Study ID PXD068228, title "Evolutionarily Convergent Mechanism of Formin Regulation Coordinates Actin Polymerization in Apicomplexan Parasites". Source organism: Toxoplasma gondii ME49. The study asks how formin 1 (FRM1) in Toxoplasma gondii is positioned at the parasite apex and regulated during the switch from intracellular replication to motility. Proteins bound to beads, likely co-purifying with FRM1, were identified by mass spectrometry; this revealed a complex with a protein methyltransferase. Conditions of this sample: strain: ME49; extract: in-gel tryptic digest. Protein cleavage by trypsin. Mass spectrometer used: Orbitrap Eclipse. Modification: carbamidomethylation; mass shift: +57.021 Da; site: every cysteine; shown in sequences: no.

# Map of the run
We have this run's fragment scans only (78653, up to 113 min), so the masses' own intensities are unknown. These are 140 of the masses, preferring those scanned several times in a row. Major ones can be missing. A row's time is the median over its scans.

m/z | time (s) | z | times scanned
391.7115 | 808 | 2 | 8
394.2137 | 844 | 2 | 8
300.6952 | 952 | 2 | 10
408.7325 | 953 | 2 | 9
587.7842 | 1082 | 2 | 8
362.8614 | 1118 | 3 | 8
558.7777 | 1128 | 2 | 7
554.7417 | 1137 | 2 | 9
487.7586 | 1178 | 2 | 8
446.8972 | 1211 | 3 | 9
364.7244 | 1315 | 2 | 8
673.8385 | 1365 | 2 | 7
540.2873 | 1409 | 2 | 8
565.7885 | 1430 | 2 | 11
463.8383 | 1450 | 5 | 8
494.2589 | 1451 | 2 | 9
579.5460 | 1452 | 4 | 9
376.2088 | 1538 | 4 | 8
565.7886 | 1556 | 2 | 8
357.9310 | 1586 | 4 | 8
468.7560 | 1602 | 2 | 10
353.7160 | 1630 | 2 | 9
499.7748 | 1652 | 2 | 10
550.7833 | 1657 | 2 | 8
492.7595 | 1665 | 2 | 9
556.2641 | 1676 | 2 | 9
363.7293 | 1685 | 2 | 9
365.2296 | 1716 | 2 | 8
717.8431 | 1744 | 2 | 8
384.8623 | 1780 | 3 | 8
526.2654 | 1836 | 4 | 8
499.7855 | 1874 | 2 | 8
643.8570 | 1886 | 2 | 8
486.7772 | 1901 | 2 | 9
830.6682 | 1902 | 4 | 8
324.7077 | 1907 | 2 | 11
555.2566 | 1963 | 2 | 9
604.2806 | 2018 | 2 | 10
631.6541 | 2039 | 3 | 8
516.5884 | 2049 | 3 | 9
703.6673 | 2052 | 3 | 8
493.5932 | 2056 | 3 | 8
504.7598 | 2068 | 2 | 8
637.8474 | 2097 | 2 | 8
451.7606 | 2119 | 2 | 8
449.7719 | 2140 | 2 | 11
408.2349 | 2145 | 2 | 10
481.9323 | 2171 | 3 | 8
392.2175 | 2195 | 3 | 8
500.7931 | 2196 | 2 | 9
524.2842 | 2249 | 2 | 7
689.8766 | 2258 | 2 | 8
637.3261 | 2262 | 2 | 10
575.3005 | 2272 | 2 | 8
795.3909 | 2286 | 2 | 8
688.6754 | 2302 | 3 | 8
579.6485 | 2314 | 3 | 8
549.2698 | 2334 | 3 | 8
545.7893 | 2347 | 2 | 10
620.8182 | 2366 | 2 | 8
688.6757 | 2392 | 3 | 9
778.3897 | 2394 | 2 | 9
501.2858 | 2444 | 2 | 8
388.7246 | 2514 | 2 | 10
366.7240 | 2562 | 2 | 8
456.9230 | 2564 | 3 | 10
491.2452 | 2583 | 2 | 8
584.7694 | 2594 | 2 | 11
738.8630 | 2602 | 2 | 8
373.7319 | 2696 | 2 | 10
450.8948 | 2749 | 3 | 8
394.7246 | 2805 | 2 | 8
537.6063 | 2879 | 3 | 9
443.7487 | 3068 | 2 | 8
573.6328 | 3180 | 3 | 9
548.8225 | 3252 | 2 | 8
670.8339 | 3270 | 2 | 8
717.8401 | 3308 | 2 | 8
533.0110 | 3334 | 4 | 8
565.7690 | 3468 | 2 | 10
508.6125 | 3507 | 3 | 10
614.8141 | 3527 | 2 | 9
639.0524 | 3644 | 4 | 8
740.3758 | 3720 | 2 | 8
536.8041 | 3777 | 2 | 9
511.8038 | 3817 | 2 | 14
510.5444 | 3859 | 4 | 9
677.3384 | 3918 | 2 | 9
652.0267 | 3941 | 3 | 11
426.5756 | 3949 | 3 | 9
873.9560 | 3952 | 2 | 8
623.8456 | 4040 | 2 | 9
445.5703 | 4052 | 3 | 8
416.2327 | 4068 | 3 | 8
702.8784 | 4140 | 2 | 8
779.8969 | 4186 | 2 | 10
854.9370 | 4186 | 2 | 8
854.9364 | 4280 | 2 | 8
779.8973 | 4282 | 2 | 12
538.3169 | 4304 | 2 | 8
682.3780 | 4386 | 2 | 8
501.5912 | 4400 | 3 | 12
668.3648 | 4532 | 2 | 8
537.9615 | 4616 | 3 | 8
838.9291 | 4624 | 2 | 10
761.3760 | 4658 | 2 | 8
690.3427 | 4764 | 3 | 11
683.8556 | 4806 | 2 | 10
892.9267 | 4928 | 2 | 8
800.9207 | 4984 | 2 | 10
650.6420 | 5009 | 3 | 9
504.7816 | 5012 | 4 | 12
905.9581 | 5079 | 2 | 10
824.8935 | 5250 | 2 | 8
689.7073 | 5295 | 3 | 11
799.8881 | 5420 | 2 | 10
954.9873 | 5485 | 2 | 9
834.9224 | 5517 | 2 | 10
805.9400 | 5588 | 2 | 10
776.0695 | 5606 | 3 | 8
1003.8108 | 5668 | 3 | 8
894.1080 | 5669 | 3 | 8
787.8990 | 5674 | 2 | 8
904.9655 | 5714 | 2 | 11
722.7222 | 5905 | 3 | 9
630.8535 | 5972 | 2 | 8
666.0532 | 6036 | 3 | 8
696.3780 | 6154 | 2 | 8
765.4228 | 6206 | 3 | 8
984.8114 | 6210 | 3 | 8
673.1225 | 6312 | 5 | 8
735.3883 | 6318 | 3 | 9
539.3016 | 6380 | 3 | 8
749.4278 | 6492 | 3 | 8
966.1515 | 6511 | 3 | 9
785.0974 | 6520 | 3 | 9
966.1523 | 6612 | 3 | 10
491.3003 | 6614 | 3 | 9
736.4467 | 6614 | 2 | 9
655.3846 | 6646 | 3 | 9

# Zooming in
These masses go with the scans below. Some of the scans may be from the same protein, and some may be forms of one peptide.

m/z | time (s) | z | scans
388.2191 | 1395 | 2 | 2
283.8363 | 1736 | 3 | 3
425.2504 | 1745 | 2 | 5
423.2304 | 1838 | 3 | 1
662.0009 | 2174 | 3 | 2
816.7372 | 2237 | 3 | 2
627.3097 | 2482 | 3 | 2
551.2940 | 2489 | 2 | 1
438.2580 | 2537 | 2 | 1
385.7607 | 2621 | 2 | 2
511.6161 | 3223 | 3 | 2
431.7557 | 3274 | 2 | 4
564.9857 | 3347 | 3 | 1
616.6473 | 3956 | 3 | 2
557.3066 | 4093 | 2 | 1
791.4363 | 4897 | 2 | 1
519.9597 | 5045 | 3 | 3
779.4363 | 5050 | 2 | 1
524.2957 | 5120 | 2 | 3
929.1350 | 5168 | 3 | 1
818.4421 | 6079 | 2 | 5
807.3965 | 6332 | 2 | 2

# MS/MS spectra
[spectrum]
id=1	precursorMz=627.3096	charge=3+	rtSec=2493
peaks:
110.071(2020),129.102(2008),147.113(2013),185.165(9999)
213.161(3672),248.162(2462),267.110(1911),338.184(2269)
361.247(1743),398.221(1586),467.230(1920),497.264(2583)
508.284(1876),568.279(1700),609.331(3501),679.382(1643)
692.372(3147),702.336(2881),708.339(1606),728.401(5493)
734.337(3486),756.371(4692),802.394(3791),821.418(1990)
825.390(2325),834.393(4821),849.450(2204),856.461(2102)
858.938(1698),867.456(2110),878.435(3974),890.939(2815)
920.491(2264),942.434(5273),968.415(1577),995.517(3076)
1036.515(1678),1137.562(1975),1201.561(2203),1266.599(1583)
Peaks accounted for: y1 +K 147.113, y2 +T 248.162, y3 +L 361.247, y4 +M[Oxidation] 508.284, y5 +T 609.331, y6 +M[Oxidation] 756.371, y8 +GE 942.434, y11 +TSA 1201.561, y13(2+) +HE 734.337, y15(2+) +SL 834.393, y16(2+) +L 890.939, b2 +VL 213.161, b6 679.382, b8 +TS 867.456, b10 +AG 995.517, y1-H2O 129.102, y6-CH4SO 692.372, y7-CH4SO 821.418, y8-CH4SO 878.435, y12-CH4SO 1266.599, y13-CH4SO(2+) 702.336, y15-CH4SO(2+) 802.394, y15-H2O(2+) 825.390, y16-CH4SO(2+) 858.938, b8-H2O 849.450, b9-H2O 920.491, a2 185.165, internal-HE 267.110, internal-SLH 338.184, internal-SLHE 467.230, imm H 110.071
Suggested sequence: VLSLHETSAGEM[Oxidation]TM[Oxidation]LTK
P(correct): 0.99

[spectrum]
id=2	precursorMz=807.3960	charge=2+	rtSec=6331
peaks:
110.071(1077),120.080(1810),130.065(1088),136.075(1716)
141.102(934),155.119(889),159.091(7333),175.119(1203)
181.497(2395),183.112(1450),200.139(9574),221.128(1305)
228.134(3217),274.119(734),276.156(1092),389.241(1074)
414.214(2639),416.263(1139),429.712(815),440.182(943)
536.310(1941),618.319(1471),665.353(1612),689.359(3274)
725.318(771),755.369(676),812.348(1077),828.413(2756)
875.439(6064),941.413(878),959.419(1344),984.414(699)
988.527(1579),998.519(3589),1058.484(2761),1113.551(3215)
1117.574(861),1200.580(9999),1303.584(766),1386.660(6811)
Peaks accounted for: y2 +EK 276.156, y3 +I 389.241, y4 +F 536.310, y5 +E 665.353, y6 +Y 828.413, y8 +GL 998.519, y9 +D 1113.551, y10 +S 1200.580, y11 +W 1386.660, b2 +NL 228.134, b3 +W 414.214, a2 200.139, internal-WS 274.119, internal-YEF 440.182, imm F 120.080, imm Y 136.075, imm W 159.091
Suggested sequence: NLWSDGLYEFIEK
P(correct): 0.99

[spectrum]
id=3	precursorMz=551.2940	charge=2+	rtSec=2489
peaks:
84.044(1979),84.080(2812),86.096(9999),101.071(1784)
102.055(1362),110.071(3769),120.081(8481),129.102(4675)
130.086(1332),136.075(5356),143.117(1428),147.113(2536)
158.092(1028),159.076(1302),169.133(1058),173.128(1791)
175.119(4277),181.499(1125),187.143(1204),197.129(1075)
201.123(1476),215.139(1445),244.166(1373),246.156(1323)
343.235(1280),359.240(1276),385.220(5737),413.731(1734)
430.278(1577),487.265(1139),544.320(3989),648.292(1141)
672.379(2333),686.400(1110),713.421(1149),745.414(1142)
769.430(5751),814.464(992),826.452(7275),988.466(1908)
Peaks accounted for: y1 +R 175.119, y2 +A 246.156, y3 +L 359.240, y4 +A 430.278, y5 +N 544.320, y6 +Q 672.379, y7 +P 769.430, y7(2+) 385.220, y8 +G 826.452, y8(2+) 413.731, y9(2+) +F 487.265, y1-NH3 158.092, a2 101.071, imm Q-NH3 84.044, imm L/I 86.096, imm F 120.081
Suggested sequence: AGFGPQNALAR
P(correct): 0.99

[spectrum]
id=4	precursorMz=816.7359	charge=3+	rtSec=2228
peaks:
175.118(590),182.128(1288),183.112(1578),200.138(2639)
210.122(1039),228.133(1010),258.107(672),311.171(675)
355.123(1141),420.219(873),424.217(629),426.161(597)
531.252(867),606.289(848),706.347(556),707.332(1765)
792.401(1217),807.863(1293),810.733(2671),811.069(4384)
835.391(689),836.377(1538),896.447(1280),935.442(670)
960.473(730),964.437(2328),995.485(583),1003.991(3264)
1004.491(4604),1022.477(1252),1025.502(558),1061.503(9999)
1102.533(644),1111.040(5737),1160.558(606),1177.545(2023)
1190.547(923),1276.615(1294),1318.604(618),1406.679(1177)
Peaks accounted for: y1 +R 175.118, y4 +GTS 420.219, y6 +GE 606.289, y7 +T 707.332, y8 +E 836.377, y9 +V 935.442, y10 +S 1022.477, y14 1406.679, y17(2+) +TQR 896.447, y18(2+) +Q 960.473, y19(2+) +S 1003.991, y20(2+) +D 1061.503, y21(2+) +V 1111.040, y22(2+) +V 1160.558, b2 +QV 228.133, y5-H2O 531.252, y19-NH3(2+) 995.485, y21-NH3(2+) 1102.533, b2-H2O 210.122, b4-H2O 424.217, b9-NH3 1025.502, a2 200.138, parent-H2O(3+) 810.733, parent-NH3(3+) 811.069, y19(2+) isotope 1004.491
Suggested sequence: QVVDSQTQRPSSLSVETGEGTSR
P(correct): 0.99
Probable co-eluting peptide: EAGVVNVEEASSSGAAR [z=2] - b3 258.107, y8 706.347, y9 835.391, y10 964.437, y12 1177.545, y13 1276.615

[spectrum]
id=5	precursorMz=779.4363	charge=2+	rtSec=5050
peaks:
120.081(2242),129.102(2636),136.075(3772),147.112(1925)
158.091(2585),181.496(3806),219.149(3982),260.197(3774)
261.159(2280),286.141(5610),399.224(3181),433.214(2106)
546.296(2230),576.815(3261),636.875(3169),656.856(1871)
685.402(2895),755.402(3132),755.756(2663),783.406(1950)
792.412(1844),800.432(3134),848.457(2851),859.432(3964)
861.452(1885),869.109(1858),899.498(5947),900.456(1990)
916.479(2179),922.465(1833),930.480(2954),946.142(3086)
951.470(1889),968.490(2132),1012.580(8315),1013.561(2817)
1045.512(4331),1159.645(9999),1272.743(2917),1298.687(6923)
Peaks accounted for: y1 +K 147.112, y2 +L 260.197, y6 685.402, y7 +D 800.432, y8 +V 899.498, y9 +L 1012.580, y10 +F 1159.645, y11 +L 1272.743, y11(2+) 636.875, b3 +GDI 286.141, b4 +L 399.224, b5 +F 546.296, b12 1298.687, y1-H2O 129.102, y7-NH3 783.406, internal-LF 261.159, imm F 120.081
Suggested sequence: GDILFLVDRGPDLK
P(correct): 0.99

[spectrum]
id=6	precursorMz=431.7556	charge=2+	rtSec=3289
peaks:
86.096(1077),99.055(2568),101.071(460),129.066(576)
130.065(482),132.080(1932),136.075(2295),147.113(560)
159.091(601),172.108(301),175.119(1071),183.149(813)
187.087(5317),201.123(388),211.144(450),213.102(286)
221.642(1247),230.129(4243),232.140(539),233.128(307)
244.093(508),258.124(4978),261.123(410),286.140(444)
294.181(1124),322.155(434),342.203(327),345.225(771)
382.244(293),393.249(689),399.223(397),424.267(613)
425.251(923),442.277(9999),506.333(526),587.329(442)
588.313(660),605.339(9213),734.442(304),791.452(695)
Peaks accounted for: y1 +K 147.113, y2 +F 294.181, y3 +V 393.249, y4 +I 506.333, y6 +DI 734.442, b2 +AG 129.066, b3 +D 244.093, a2 101.071, imm L/I 86.096
Suggested sequence: AGDIIVFK
P(correct): 0.90

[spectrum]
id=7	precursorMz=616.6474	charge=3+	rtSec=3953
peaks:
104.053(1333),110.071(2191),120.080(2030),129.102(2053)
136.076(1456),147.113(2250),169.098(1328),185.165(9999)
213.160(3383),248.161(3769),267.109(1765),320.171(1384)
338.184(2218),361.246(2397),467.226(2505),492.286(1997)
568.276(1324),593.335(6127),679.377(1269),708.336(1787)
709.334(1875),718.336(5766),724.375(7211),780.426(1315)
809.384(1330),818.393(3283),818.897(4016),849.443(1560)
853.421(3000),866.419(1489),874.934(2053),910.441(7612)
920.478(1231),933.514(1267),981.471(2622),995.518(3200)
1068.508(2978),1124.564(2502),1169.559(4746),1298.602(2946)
Against scan 1, the neutral mass is about 31.99 Da lighter. Shared peaks include scan 1's b2, b6, b10, y1, y2 and y3. Moved by the same mass, divided by the ion's charge: scan 1's y6 to 724.375, y8 to 910.441, y11 to 1169.559, y13(2+) to 718.336, y15(2+) to 818.393.
Peaks accounted for: y1 +K 147.113, y2 +T 248.161, y3 +L 361.246, y4 +M 492.286, y5 +T 593.335, y6 +M 724.375, y7 +E 853.421, y8 +G 910.441, y9 +A 981.471, y10 +S 1068.508, y11 +T 1169.559, y12 +E 1298.602, y13(2+) +H 718.336, y15(2+) +SL 818.393, y16(2+) +L 874.934, b2 +VL 213.160, b6 679.377, b7 +T 780.426, b10 +SAG 995.518, b11 +E 1124.564, y1-H2O 129.102, y13-H2O(2+) 709.334, y15-H2O(2+) 809.384, y16-NH3(2+) 866.419, b8-H2O 849.443, b9-H2O 920.478, a2 185.165, internal-HE 267.109, internal-SLH-H2O 320.171, internal-SLH 338.184, internal-SLHE 467.226, imm M 104.053, imm H 110.071, y15(2+) isotope 818.897
Suggested sequence: VLSLHETSAGEMTMLTK
P(correct): 0.99

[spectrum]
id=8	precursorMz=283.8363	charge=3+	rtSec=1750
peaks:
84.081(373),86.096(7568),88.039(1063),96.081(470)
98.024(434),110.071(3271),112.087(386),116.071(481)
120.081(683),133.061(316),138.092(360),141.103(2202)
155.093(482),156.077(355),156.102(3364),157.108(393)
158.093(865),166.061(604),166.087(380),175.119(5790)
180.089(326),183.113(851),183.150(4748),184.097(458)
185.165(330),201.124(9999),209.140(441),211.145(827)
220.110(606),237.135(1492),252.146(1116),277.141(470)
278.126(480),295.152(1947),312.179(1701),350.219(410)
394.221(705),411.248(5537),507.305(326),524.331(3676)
Peaks accounted for: y1 +R 175.119, y2 +H 312.179, y3 +V 411.248, y4 +I 524.331, y1-H2O 157.108, y1-NH3 158.093, y2-NH3 295.152, y3-NH3 394.221, y4-NH3 507.305, a1 88.039, a2 201.124, internal-IP-CO 183.150, internal-VH-CO 209.140, internal-IP 211.145, internal-VH 237.135, internal-IVH 350.219, imm L/I 86.096, imm H 110.071, imm R-NH3 112.087
Suggested sequence: DIPIVHR
P(correct): 0.99

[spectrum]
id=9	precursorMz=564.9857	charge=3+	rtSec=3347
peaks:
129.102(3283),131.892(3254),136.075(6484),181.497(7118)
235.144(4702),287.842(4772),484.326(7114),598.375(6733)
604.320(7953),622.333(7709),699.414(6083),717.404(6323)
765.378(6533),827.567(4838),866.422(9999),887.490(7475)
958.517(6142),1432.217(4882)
Peaks accounted for: y4 484.326, y5 +N 598.375, y6 +T 699.414, y8 +ST 887.490, y9 +A 958.517, b7 622.333, b7-H2O 604.320, b8-H2O 717.404
Suggested sequence: AHAVGVSLASTTNPVLR
P(correct): 0.90

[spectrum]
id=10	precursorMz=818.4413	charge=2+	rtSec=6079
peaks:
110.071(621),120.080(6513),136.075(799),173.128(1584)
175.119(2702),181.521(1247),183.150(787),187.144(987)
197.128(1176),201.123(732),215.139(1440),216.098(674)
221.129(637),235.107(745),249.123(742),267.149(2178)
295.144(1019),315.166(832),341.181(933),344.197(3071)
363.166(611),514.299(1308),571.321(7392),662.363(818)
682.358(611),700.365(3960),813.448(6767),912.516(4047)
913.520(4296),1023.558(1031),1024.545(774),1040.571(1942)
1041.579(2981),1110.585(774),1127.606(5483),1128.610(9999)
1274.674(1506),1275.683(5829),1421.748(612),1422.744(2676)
Peaks accounted for: y1 +R 175.119, y4 +PLE 514.299, y5 +G 571.321, y6 +E 700.365, y7 +L 813.448, y8 +V 912.516, y9 +Q 1040.571, y10 +S 1127.606, y11 +F 1274.674, y12 +F 1421.748, b2 +LT 215.139, y6-H2O 682.358, y10-NH3 1110.585, b2-H2O 197.128, b3-H2O 344.197, a2 187.144, internal-SQ 216.098, internal-TF-CO 221.129, internal-FS 235.107, internal-TF 249.123, internal-FF-CO 267.149, internal-FF 295.144, internal-SQV 315.166, internal-FSQ 363.166, imm F 120.080, y8 isotope 913.520
Suggested sequence: LTFFSQVLEGPLER
P(correct): 0.99

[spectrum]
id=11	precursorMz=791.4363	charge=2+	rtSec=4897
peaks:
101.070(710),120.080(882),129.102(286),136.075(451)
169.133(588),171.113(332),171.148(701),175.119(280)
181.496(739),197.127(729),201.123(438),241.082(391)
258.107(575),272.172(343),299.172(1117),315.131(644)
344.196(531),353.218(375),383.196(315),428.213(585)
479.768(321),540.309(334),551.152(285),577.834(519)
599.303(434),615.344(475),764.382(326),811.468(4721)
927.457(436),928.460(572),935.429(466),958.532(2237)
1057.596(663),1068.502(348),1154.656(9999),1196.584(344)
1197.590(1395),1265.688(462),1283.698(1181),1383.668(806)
Peaks accounted for: y1 +R 175.119, y2 +P 272.172, y5 +TEL 615.344, y7 +PV 811.468, y8 +F 958.532, y8(2+) 479.768, y9 +V 1057.596, y10 +P 1154.656, y10(2+) 577.834, y11 +E 1283.698, b2 +LG 171.113, b3 +Q 299.172, b4 +E 428.213, y11-H2O 1265.688, internal-PV-CO 169.133, internal-PV 197.127, internal-VT 201.123, internal-QE 258.107, internal-GQE 315.131, internal-PVF 344.196, imm Q 101.070, imm F 120.080
Suggested sequence: LGQEPVFPVTELPR
P(correct): 0.50
Also possible: IGQEPVFPVTELPR (0.50)
The I/L forms fit the peaks equally well.

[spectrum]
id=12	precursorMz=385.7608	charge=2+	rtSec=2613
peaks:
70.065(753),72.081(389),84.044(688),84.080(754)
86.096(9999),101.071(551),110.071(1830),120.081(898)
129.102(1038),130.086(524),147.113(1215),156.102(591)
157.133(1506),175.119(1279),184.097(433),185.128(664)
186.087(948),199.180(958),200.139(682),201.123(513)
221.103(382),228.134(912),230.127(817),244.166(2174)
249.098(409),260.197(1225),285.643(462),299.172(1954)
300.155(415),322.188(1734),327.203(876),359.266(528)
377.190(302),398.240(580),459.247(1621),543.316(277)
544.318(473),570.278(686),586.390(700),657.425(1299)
Peaks accounted for: y1 +K 147.113, y2 +L 260.197, y3 +V 359.266, y5 +NL 586.390, y6 +A 657.425, b2 +LA 185.128, b3 +N 299.172, y1-H2O 129.102, y1-NH3 130.086, a2 157.133, internal-AN 186.087, internal-NL-CO 200.139, internal-NL 228.134, internal-NLV 327.203, internal-ANLV 398.240, imm V 72.081, imm K-NH3 84.080, imm L/I 86.096
Suggested sequence: LANLVLK
P(correct): 0.99

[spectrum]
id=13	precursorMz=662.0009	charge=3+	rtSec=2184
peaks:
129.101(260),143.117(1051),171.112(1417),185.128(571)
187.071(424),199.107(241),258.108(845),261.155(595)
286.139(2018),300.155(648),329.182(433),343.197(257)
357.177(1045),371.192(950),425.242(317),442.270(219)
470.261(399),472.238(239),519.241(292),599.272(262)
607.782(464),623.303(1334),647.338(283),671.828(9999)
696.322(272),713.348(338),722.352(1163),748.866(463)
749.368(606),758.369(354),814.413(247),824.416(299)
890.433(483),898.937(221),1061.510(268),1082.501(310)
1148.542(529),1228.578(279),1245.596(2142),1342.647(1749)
Peaks accounted for: y2 +NK 261.155, y4 +EE 519.241, y5 +K 647.338, y9 1061.510, y10 +S 1148.542, y11 +P 1245.596, y11(2+) 623.303, y12 +P 1342.647, y12(2+) 671.828, y13(2+) +T 722.352, y15(2+) +LA 814.413, b2 +VA 171.112, b3 +D 286.139, b4 +A 357.177, b5 +L 470.261, y1-H2O 129.101, y11-NH3 1228.578, y13-H2O(2+) 713.348, y14-H2O(2+) 748.866, y17-NH3(2+) 898.937, a2 143.117, a4 329.182, internal-AL 185.128, internal-AD 187.071, internal-TP 199.107, internal-ADA 258.108, internal-DAL 300.155, internal-ADAL 371.192, y14-H2O(2+) isotope 749.368
Suggested sequence: VADALATPPSGEEVKEENK
P(correct): 0.99

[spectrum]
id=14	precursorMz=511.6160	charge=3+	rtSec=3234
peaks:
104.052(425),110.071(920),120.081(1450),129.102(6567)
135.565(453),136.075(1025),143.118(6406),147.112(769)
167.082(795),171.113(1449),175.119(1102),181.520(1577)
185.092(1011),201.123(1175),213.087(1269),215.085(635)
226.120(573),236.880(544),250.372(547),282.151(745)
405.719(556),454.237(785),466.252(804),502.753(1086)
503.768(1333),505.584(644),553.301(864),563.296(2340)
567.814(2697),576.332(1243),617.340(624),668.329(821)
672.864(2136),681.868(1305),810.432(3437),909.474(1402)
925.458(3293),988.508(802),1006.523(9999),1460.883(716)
Peaks accounted for: y1 +K 147.112, y5 553.301, y6 +D 668.329, y9 +GAL 909.474, y10 +P 1006.523, y10(2+) 503.768, y11(2+) +K 567.814, y12(2+) +V 617.340, y13(2+) +E 681.868, b2 +AV 171.113, y1-H2O 129.102, y2-NH3 201.123, y10-H2O 988.508, y13-H2O(2+) 672.864, a2 143.118, internal-PGA 226.120, imm F 120.081
Suggested sequence: AVEVKPGALDSFTAK
P(correct): 0.99

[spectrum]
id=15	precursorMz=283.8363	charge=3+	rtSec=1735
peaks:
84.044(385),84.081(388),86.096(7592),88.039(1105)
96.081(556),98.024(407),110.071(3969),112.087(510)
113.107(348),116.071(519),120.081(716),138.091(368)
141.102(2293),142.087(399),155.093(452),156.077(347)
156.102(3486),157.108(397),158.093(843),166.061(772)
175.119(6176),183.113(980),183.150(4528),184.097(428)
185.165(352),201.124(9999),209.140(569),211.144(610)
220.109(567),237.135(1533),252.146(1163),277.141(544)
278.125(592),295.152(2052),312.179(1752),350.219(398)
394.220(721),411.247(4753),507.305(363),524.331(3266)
Same precursor as scan 8 and at about the same time. Shared peaks include that scan's y1, y2, y3 and y4.
Peaks accounted for: y1 +R 175.119, y2 +H 312.179, y3 +V 411.247, y4 +I 524.331, y1-H2O 157.108, y1-NH3 158.093, y2-NH3 295.152, y3-NH3 394.220, y4-NH3 507.305, a1 88.039, a2 201.124, internal-IP-CO 183.150, internal-VH-CO 209.140, internal-IP 211.144, internal-VH 237.135, internal-IVH 350.219, imm L/I 86.096, imm H 110.071, imm R-NH3 112.087
Suggested sequence: DIPIVHR
P(correct): 0.99

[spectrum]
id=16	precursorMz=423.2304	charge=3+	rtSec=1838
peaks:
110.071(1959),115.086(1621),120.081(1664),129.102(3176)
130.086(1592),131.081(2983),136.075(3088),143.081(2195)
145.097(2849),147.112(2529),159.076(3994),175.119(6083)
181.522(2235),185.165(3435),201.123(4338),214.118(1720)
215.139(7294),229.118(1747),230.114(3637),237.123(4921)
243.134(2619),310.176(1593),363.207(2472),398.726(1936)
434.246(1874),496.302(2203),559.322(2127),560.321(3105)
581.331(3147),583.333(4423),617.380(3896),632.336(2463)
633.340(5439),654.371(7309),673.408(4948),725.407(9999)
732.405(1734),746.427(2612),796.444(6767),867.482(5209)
Peaks accounted for: y1 +R 175.119, y4 +HLA 496.302, y5 +S 583.333, y6 +A 654.371, y7 +A 725.407, y7(2+) 363.207, y8 +A 796.444, y8(2+) 398.726, y9 +A 867.482, y9(2+) 434.246, b2 +LE 243.134, a2 215.139, internal-AA-CO 115.086, internal-SA-CO 131.081, internal-AA 143.081, internal-SA 159.076, internal-AAA 214.118, internal-SAA 230.114, imm H 110.071
Suggested sequence: LESAAAAASHLAR
P(correct): 0.99

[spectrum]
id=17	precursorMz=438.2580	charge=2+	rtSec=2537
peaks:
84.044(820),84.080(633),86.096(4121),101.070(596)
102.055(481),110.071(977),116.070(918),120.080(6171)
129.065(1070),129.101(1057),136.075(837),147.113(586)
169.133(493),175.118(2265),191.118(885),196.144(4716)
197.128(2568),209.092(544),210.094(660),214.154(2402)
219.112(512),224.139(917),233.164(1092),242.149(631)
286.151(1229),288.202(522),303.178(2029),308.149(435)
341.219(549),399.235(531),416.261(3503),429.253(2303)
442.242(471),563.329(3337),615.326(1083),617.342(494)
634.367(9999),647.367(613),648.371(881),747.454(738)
Peaks accounted for: y1 +R 175.118, y2 +Q 303.178, y3 +I 416.261, y4 +F 563.329, y5 +A 634.367, y6 +I 747.454, b2 +QI 242.149, y2-NH3 286.151, y3-NH3 399.235, y5-NH3 617.342, b2-H2O 224.139, b4-H2O 442.242, a1 101.070, a2 214.154, parent-H2O(2+) 429.253, internal-AF-CO 191.118, internal-AF 219.112, imm Q-NH3 84.044, imm L/I 86.096, imm F 120.080
Suggested sequence: QIAFIQR
P(correct): 0.99

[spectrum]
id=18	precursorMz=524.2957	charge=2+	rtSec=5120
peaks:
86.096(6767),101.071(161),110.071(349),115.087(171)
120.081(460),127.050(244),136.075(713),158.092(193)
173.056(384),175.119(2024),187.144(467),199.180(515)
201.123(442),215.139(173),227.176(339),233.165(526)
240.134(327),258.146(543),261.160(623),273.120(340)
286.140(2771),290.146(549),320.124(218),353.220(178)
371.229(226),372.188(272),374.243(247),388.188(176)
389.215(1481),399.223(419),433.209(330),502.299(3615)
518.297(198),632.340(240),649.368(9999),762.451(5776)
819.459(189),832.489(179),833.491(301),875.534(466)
Compared with scan 5, the neutral mass is about 510.28 Da lighter. Shared peaks include scan 5's b3 and b4. Moved by the same mass: scan 5's y6 to 175.119 (y1 here), y7 to 290.146 (y2 here), y8 to 389.215 (y3 here), y9 to 502.299 (y4 here), y10 to 649.368 (y5 here).
Peaks accounted for: y1 +R 175.119, y2 +D 290.146, y3 +V 389.215, y4 +L 502.299, y5 +F 649.368, y6 +L 762.451, y7 +I 875.534, b2 +GD 173.056, b3 +I 286.140, b4 +L 399.223, y1-NH3 158.092, y2-NH3 273.120, y3-NH3 372.188, y5-NH3 632.340, a3 258.146, a4 371.229, internal-IL-CO 199.180, internal-IL 227.176, internal-LF-CO 233.165, internal-LF 261.160, internal-ILF 374.243, imm L/I 86.096, imm F 120.081
Suggested sequence: GDILFLVDR
P(correct): 0.99

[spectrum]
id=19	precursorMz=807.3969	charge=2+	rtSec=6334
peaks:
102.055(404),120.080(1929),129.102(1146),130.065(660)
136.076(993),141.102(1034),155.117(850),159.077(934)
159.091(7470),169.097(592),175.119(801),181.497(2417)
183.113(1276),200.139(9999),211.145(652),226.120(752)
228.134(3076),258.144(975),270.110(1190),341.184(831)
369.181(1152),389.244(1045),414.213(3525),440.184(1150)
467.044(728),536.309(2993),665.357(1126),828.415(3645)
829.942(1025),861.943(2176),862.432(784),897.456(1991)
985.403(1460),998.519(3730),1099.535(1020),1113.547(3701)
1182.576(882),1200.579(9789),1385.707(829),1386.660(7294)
Same precursor as scan 2 and at about the same time. The peaks in common include that scan's y3, y4, y5, y6, y8, y9, y10 and y11.
Peaks accounted for: y3 +IEK 389.244, y4 +F 536.309, y5 +E 665.357, y6 +Y 828.415, y8 +GL 998.519, y9 +D 1113.547, y10 +S 1200.579, y11 +W 1386.660, b2 +NL 228.134, b3 +W 414.213, y1-H2O 129.102, y2-H2O 258.144, y10-H2O 1182.576, a2 200.139, internal-YEF 440.184, imm E 102.055, imm F 120.080, imm Y 136.076, imm W 159.091
Suggested sequence: NLWSDGLYEFIEK
P(correct): 0.99

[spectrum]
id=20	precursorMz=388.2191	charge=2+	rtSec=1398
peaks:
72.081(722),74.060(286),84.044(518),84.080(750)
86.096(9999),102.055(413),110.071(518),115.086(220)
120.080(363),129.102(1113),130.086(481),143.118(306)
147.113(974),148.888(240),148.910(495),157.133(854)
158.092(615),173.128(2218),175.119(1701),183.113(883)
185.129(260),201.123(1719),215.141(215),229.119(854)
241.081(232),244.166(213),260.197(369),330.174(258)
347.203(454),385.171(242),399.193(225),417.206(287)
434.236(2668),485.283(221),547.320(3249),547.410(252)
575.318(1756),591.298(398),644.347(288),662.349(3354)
Peaks accounted for: y1 +R 175.119, y3 +TA 347.203, y4 +S 434.236, y5 +I 547.320, y6 +D 662.349, b2 +LD 229.119, y1-NH3 158.092, y3-NH3 330.174, y4-NH3 417.206, a2 201.123, imm T 74.060, imm L/I 86.096
Suggested sequence: LDISTAR
P(correct): 0.99

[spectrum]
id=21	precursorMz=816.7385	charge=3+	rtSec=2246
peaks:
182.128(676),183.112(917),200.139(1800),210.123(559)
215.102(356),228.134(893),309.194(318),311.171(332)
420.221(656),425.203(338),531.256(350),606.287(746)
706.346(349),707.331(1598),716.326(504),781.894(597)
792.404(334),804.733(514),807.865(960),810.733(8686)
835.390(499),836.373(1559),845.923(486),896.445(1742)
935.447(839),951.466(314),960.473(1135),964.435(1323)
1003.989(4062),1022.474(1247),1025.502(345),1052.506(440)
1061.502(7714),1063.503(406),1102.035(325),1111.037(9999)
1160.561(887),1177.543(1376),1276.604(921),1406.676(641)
The same precursor as scan 4 and at about the same time. The peaks in common include that scan's y9, y10, y14, y17(2+), y18(2+), y19(2+), y20(2+) and y21(2+).
Peaks accounted for: y4 420.221, y6 +GE 606.287, y7 +T 707.331, y8 +E 836.373, y9 +V 935.447, y10 +S 1022.474, y14 1406.676, y15(2+) +R 781.894, y16(2+) +Q 845.923, y17(2+) +T 896.445, y18(2+) +Q 960.473, y19(2+) +S 1003.989, y20(2+) +D 1061.502, y21(2+) +V 1111.037, b2 +QV 228.134, y5-H2O 531.256, y18-H2O(2+) 951.466, y20-H2O(2+) 1052.506, y21-H2O(2+) 1102.035, b2-H2O 210.123, b3-H2O 309.194, b4-NH3 425.203, b9-NH3 1025.502, a2 200.139, parent-H2O(3+) 810.733, internal-VD 215.102
Suggested sequence: QVVDSQTQRPSSLSVETGEGTSR
P(correct): 0.99
Probable co-eluting peptide: EAGVVNVEEASSSGAAR [z=2] - y8 706.346, y9 835.390, y10 964.435, y11 1063.503, y12 1177.543, y13 1276.604

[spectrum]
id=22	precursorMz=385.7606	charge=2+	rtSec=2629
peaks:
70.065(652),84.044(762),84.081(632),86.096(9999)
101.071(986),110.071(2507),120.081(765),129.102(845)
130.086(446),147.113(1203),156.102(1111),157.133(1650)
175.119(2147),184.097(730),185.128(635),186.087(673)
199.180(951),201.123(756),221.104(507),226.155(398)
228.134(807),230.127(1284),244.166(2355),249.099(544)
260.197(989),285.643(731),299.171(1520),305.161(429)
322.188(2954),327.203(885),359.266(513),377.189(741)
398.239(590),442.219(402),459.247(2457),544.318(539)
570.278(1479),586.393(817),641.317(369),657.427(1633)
The same precursor as scan 12 and at about the same time. Recurring here: scan 12's b2, b3, y1, y2, y3, y5 and y6.
Peaks accounted for: y1 +K 147.113, y2 +L 260.197, y3 +V 359.266, y5 +NL 586.393, y6 +A 657.427, b2 +LA 185.128, b3 +N 299.171, y1-H2O 129.102, y1-NH3 130.086, a2 157.133, internal-NLV 327.203, internal-ANLV 398.239, imm K-NH3 84.081, imm L/I 86.096
Suggested sequence: LANLVLK
P(correct): 0.99

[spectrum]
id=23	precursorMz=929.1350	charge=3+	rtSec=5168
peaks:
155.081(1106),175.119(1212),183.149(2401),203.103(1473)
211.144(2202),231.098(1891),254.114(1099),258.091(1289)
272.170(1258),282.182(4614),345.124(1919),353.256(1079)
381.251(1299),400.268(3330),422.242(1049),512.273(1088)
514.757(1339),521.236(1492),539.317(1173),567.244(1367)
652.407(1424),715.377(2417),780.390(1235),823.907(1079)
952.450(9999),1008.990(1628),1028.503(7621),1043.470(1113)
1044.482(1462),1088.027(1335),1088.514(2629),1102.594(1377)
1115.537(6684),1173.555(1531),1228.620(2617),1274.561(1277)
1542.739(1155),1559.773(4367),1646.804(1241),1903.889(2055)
Peaks accounted for: y1 +R 175.119, y2 +P 272.170, y3 +K 400.268, y6 +AED 715.377, y9 +PTD 1028.503, y9(2+) 514.757, y10 +S 1115.537, y11 +L 1228.620, y14 +PSF 1559.773, y14(2+) 780.390, y15 +S 1646.804, y15(2+) 823.907, y17 +PC 1903.889, y17(2+) 952.450, y18(2+) +L 1008.990, y20(2+) +SA 1088.027, b2 +TE 231.098, b5 +PLA 512.273, y14-NH3 1542.739, a2 203.103, internal-PL-CO 183.149, internal-PL 211.144, internal-PC 258.091, internal-PLA 282.182, internal-PCS 345.124, internal-PLAV 381.251, internal-PLAVSA 539.317
Suggested sequence: TEPLAVSALPCSPSFLSPTDAEDKPR
P(correct): 0.90

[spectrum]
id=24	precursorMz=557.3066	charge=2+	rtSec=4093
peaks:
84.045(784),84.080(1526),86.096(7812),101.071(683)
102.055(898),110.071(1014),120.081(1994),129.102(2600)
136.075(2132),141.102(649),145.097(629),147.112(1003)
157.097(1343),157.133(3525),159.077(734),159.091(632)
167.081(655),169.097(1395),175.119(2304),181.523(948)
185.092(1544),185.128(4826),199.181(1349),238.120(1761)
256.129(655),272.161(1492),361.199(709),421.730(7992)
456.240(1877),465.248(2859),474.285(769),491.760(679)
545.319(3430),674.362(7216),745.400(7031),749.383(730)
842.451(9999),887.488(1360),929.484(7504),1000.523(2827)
Peaks accounted for: y1 +R 175.119, y2 +W 361.199, y3 +L 474.285, y4 +A 545.319, y5 +E 674.362, y6 +A 745.400, y7 +P 842.451, y7(2+) 421.730, y8 +S 929.484, y8(2+) 465.248, y9 +A 1000.523, b2 +LA 185.128, b3 +S 272.161, y8-H2O(2+) 456.240, y9-H2O(2+) 491.760, a2 157.133, internal-PA-CO 141.102, internal-SP-CO 157.097, internal-AS 159.077, internal-SP-H2O 167.081, internal-PA 169.097, internal-SP 185.092, internal-ASP-H2O 238.120, internal-ASP 256.129, imm E-H2O 84.045, imm L/I 86.096, imm E 102.055, imm W 159.091
Suggested sequence: LASPAEALWR
P(correct): 0.99

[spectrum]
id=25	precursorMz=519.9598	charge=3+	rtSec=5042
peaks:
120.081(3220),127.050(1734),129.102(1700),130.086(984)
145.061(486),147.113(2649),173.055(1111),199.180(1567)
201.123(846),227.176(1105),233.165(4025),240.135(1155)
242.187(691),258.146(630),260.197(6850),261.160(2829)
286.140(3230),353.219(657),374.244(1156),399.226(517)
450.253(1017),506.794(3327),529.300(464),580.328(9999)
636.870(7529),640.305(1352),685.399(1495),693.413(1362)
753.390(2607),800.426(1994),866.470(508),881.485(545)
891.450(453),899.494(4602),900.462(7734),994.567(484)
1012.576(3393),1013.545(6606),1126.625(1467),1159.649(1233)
Same neutral mass as scan 5, at another charge and at about the same time. Recurring here: that scan's y1, y2, y6, y7, y8, y9, y10 and y11(2+).
Peaks accounted for: y1 +K 147.113, y2 +L 260.197, y5 +GPD 529.300, y6 +R 685.399, y7 +D 800.426, y8 +V 899.494, y8(2+) 450.253, y9 +L 1012.576, y9(2+) 506.794, y10 +F 1159.649, y10(2+) 580.328, y11(2+) +L 636.870, y12(2+) +I 693.413, b2 +GD 173.055, b3 +I 286.140, b4 +L 399.226, y1-H2O 129.102, y1-NH3 130.086, y2-H2O 242.187, y8-H2O 881.485, y9-H2O 994.567, a2 145.061, a3 258.146, internal-IL-CO 199.180, internal-IL 227.176, internal-LF-CO 233.165, internal-LF 261.160, internal-ILF 374.244, imm F 120.081
Suggested sequence: GDILFLVDRGPDLK
P(correct): 0.99

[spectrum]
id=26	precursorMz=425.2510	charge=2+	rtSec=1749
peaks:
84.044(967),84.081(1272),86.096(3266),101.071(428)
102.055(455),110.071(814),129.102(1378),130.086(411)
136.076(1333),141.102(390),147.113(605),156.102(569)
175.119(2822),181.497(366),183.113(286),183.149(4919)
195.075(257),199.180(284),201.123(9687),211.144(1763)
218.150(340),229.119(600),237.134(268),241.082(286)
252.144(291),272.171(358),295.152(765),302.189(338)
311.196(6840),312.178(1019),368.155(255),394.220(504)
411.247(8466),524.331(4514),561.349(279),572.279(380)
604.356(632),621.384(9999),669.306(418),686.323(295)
The same neutral mass as scan 8, at another charge and at about the same time. The peaks in common include scan 8's y1, y2, y3 and y4.
Peaks accounted for: y1 +R 175.119, y2 +H 312.178, y3 +V 411.247, y4 +I 524.331, y5 +P 621.384, y5(2+) 311.196, b2 +DI 229.119, y2-NH3 295.152, y3-NH3 394.220, y5-NH3 604.356, a2 201.123, internal-IP-CO 183.149, internal-IP 211.144, internal-VH 237.134, imm L/I 86.096, imm H 110.071
Suggested sequence: DIPIVHR
P(correct): 0.99

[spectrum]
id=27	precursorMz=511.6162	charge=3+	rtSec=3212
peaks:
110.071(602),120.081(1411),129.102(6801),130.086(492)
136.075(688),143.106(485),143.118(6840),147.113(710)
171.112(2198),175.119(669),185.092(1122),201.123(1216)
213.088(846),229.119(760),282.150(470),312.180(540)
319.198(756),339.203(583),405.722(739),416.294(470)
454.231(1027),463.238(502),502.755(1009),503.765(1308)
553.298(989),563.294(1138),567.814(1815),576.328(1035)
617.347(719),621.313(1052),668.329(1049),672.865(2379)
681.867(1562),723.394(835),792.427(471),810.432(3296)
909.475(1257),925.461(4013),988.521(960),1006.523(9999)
Same precursor as scan 14 and at about the same time. Shared peaks include scan 14's y5, y6, y9, y10, y10(2+), y11(2+), y12(2+) and y13(2+).
Peaks accounted for: y1 +K 147.113, y3 +TA 319.198, y5 +SF 553.298, y6 +D 668.329, y9 +GAL 909.475, y10 +P 1006.523, y10(2+) 503.765, y11(2+) +K 567.814, y12(2+) +V 617.347, y13(2+) +E 681.867, b2 +AV 171.112, y1-H2O 129.102, y1-NH3 130.086, y2-NH3 201.123, y10-H2O 988.521, y13-H2O(2+) 672.865, a2 143.118, internal-VE 229.119, internal-PGAL 339.203, internal-PGALD 454.231, imm F 120.081
Suggested sequence: AVEVKPGALDSFTAK
P(correct): 0.99

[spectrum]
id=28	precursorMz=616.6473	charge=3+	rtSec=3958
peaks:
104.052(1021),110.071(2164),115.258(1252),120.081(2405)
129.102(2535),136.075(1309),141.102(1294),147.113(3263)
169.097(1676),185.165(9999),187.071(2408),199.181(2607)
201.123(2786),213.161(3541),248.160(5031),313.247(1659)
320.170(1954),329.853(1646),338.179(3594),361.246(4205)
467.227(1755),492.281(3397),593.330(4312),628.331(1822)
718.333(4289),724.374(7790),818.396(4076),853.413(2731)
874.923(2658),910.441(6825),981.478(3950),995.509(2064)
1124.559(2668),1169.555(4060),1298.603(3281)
The same precursor as scan 7 and at about the same time. Shared peaks include scan 7's y7, y8, y9, y11, y12, y13(2+), y15(2+) and y16(2+).
Peaks accounted for: y1 +K 147.113, y2 +T 248.160, y3 +L 361.246, y4 +M 492.281, y5 +T 593.330, y6 +M 724.374, y7 +E 853.413, y8 +G 910.441, y9 +A 981.478, y11 +TS 1169.555, y12 +E 1298.603, y13(2+) +H 718.333, y15(2+) +SL 818.396, y16(2+) +L 874.923, b2 +VL 213.161, b10 995.509, b11 +E 1124.559, y1-H2O 129.102, a2 185.165, internal-GE 187.071, internal-LS 201.123, internal-SLHE 467.227, imm M 104.052, imm H 110.071
Suggested sequence: VLSLHETSAGEMTMLTK
P(correct): 0.99

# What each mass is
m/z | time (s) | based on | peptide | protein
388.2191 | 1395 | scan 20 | LDISTAR | CERLI1-like PH domain-containing protein (A0A7J6JZS9)
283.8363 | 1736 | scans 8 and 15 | DIPIVHR | Signal peptidase complex catalytic subunit SEC11 (A0A125YQA1)
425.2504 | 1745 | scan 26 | DIPIVHR | Signal peptidase complex catalytic subunit SEC11 (A0A125YQA1)
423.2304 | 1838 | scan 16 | LESAAAAASHLAR | CDP-alcohol phosphatidyltransferase superfamily protein (S8F778)
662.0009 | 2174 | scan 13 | VADALATPPSGEEVKEENK | Signal peptidase complex catalytic subunit SEC11 (A0A125YQA1)
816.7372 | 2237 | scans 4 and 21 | QVVDSQTQRPSSLSVETGEGTSR | Uncharacterized protein (S8GK53)
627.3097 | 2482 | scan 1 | VLSLHETSAGEM[Oxidation]TM[Oxidation]LTK | Signal peptidase complex catalytic subunit SEC11 (A0A125YQA1)
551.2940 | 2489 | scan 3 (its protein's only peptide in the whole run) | AGFGPQNALAR | WD domain, G-beta repeat-containing protein (S8F3V3) (rests on one peptide)
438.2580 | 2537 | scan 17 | QIAFIQR | Uncharacterized protein (S8GK53)
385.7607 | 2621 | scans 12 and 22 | LANLVLK | CERLI1-like PH domain-containing protein (A0A7J6JZS9)
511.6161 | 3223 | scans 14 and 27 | AVEVKPGALDSFTAK | CERLI1-like PH domain-containing protein (A0A7J6JZS9)
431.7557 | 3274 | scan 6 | AGDIIVFK | Signal peptidase complex catalytic subunit SEC11 (A0A125YQA1)
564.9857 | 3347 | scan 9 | AHAVGVSLASTTNPVLR | Uncharacterized protein (S8GK53)
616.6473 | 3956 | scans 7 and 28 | VLSLHETSAGEMTMLTK | Signal peptidase complex catalytic subunit SEC11 (A0A125YQA1)
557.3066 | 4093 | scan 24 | LASPAEALWR | Uncharacterized protein (S8GK53)
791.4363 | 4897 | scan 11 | LGQEPVFPVTELPR (I or L uncertain) | CDP-alcohol phosphatidyltransferase superfamily protein (S8F778)
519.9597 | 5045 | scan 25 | GDILFLVDRGPDLK | Signal peptidase complex catalytic subunit SEC11 (A0A125YQA1)
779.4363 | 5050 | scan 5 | GDILFLVDRGPDLK | Signal peptidase complex catalytic subunit SEC11 (A0A125YQA1)
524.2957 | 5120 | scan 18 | GDILFLVDR | Signal peptidase complex catalytic subunit SEC11 (A0A125YQA1)
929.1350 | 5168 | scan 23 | TEPLAVSALPCSPSFLSPTDAEDKPR | CDP-alcohol phosphatidyltransferase superfamily protein (S8F778)
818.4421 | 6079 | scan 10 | LTFFSQVLEGPLER | CERLI1-like PH domain-containing protein (A0A7J6JZS9)
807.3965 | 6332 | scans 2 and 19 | NLWSDGLYEFIEK | CERLI1-like PH domain-containing protein (A0A7J6JZS9)

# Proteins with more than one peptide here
- Scans 1, 5, 6, 7, 8, 13, 15, 18, 25, 26 and 28: 6 peptides of Signal peptidase complex catalytic subunit SEC11 (TGME49_280740, A0A125YQA1). These scans cover residues 8-26, 109-130 and 135-158 of its 223 residues.
- Scans 2, 10, 12, 14, 19, 20, 22 and 27: 5 peptides of CERLI1-like PH domain-containing protein (TGRH88_054030, A0A7J6JZS9). These scans cover residues 137-143, 222-235, 250-264, 345-357 and 416-422 of its 462 residues.
- Scans 4, 9, 17, 21 and 24: 4 peptides of Uncharacterized protein (TGME49_321540, S8GK53). These scans cover residues 277-299, 460-466, 654-663 and 954-970 of its 1050 residues.
- Scans 11, 16 and 23: 3 peptides of CDP-alcohol phosphatidyltransferase superfamily protein (TGME49_254540, S8F778). These scans cover residues 540-578 and 865-878 of its 1042 residues.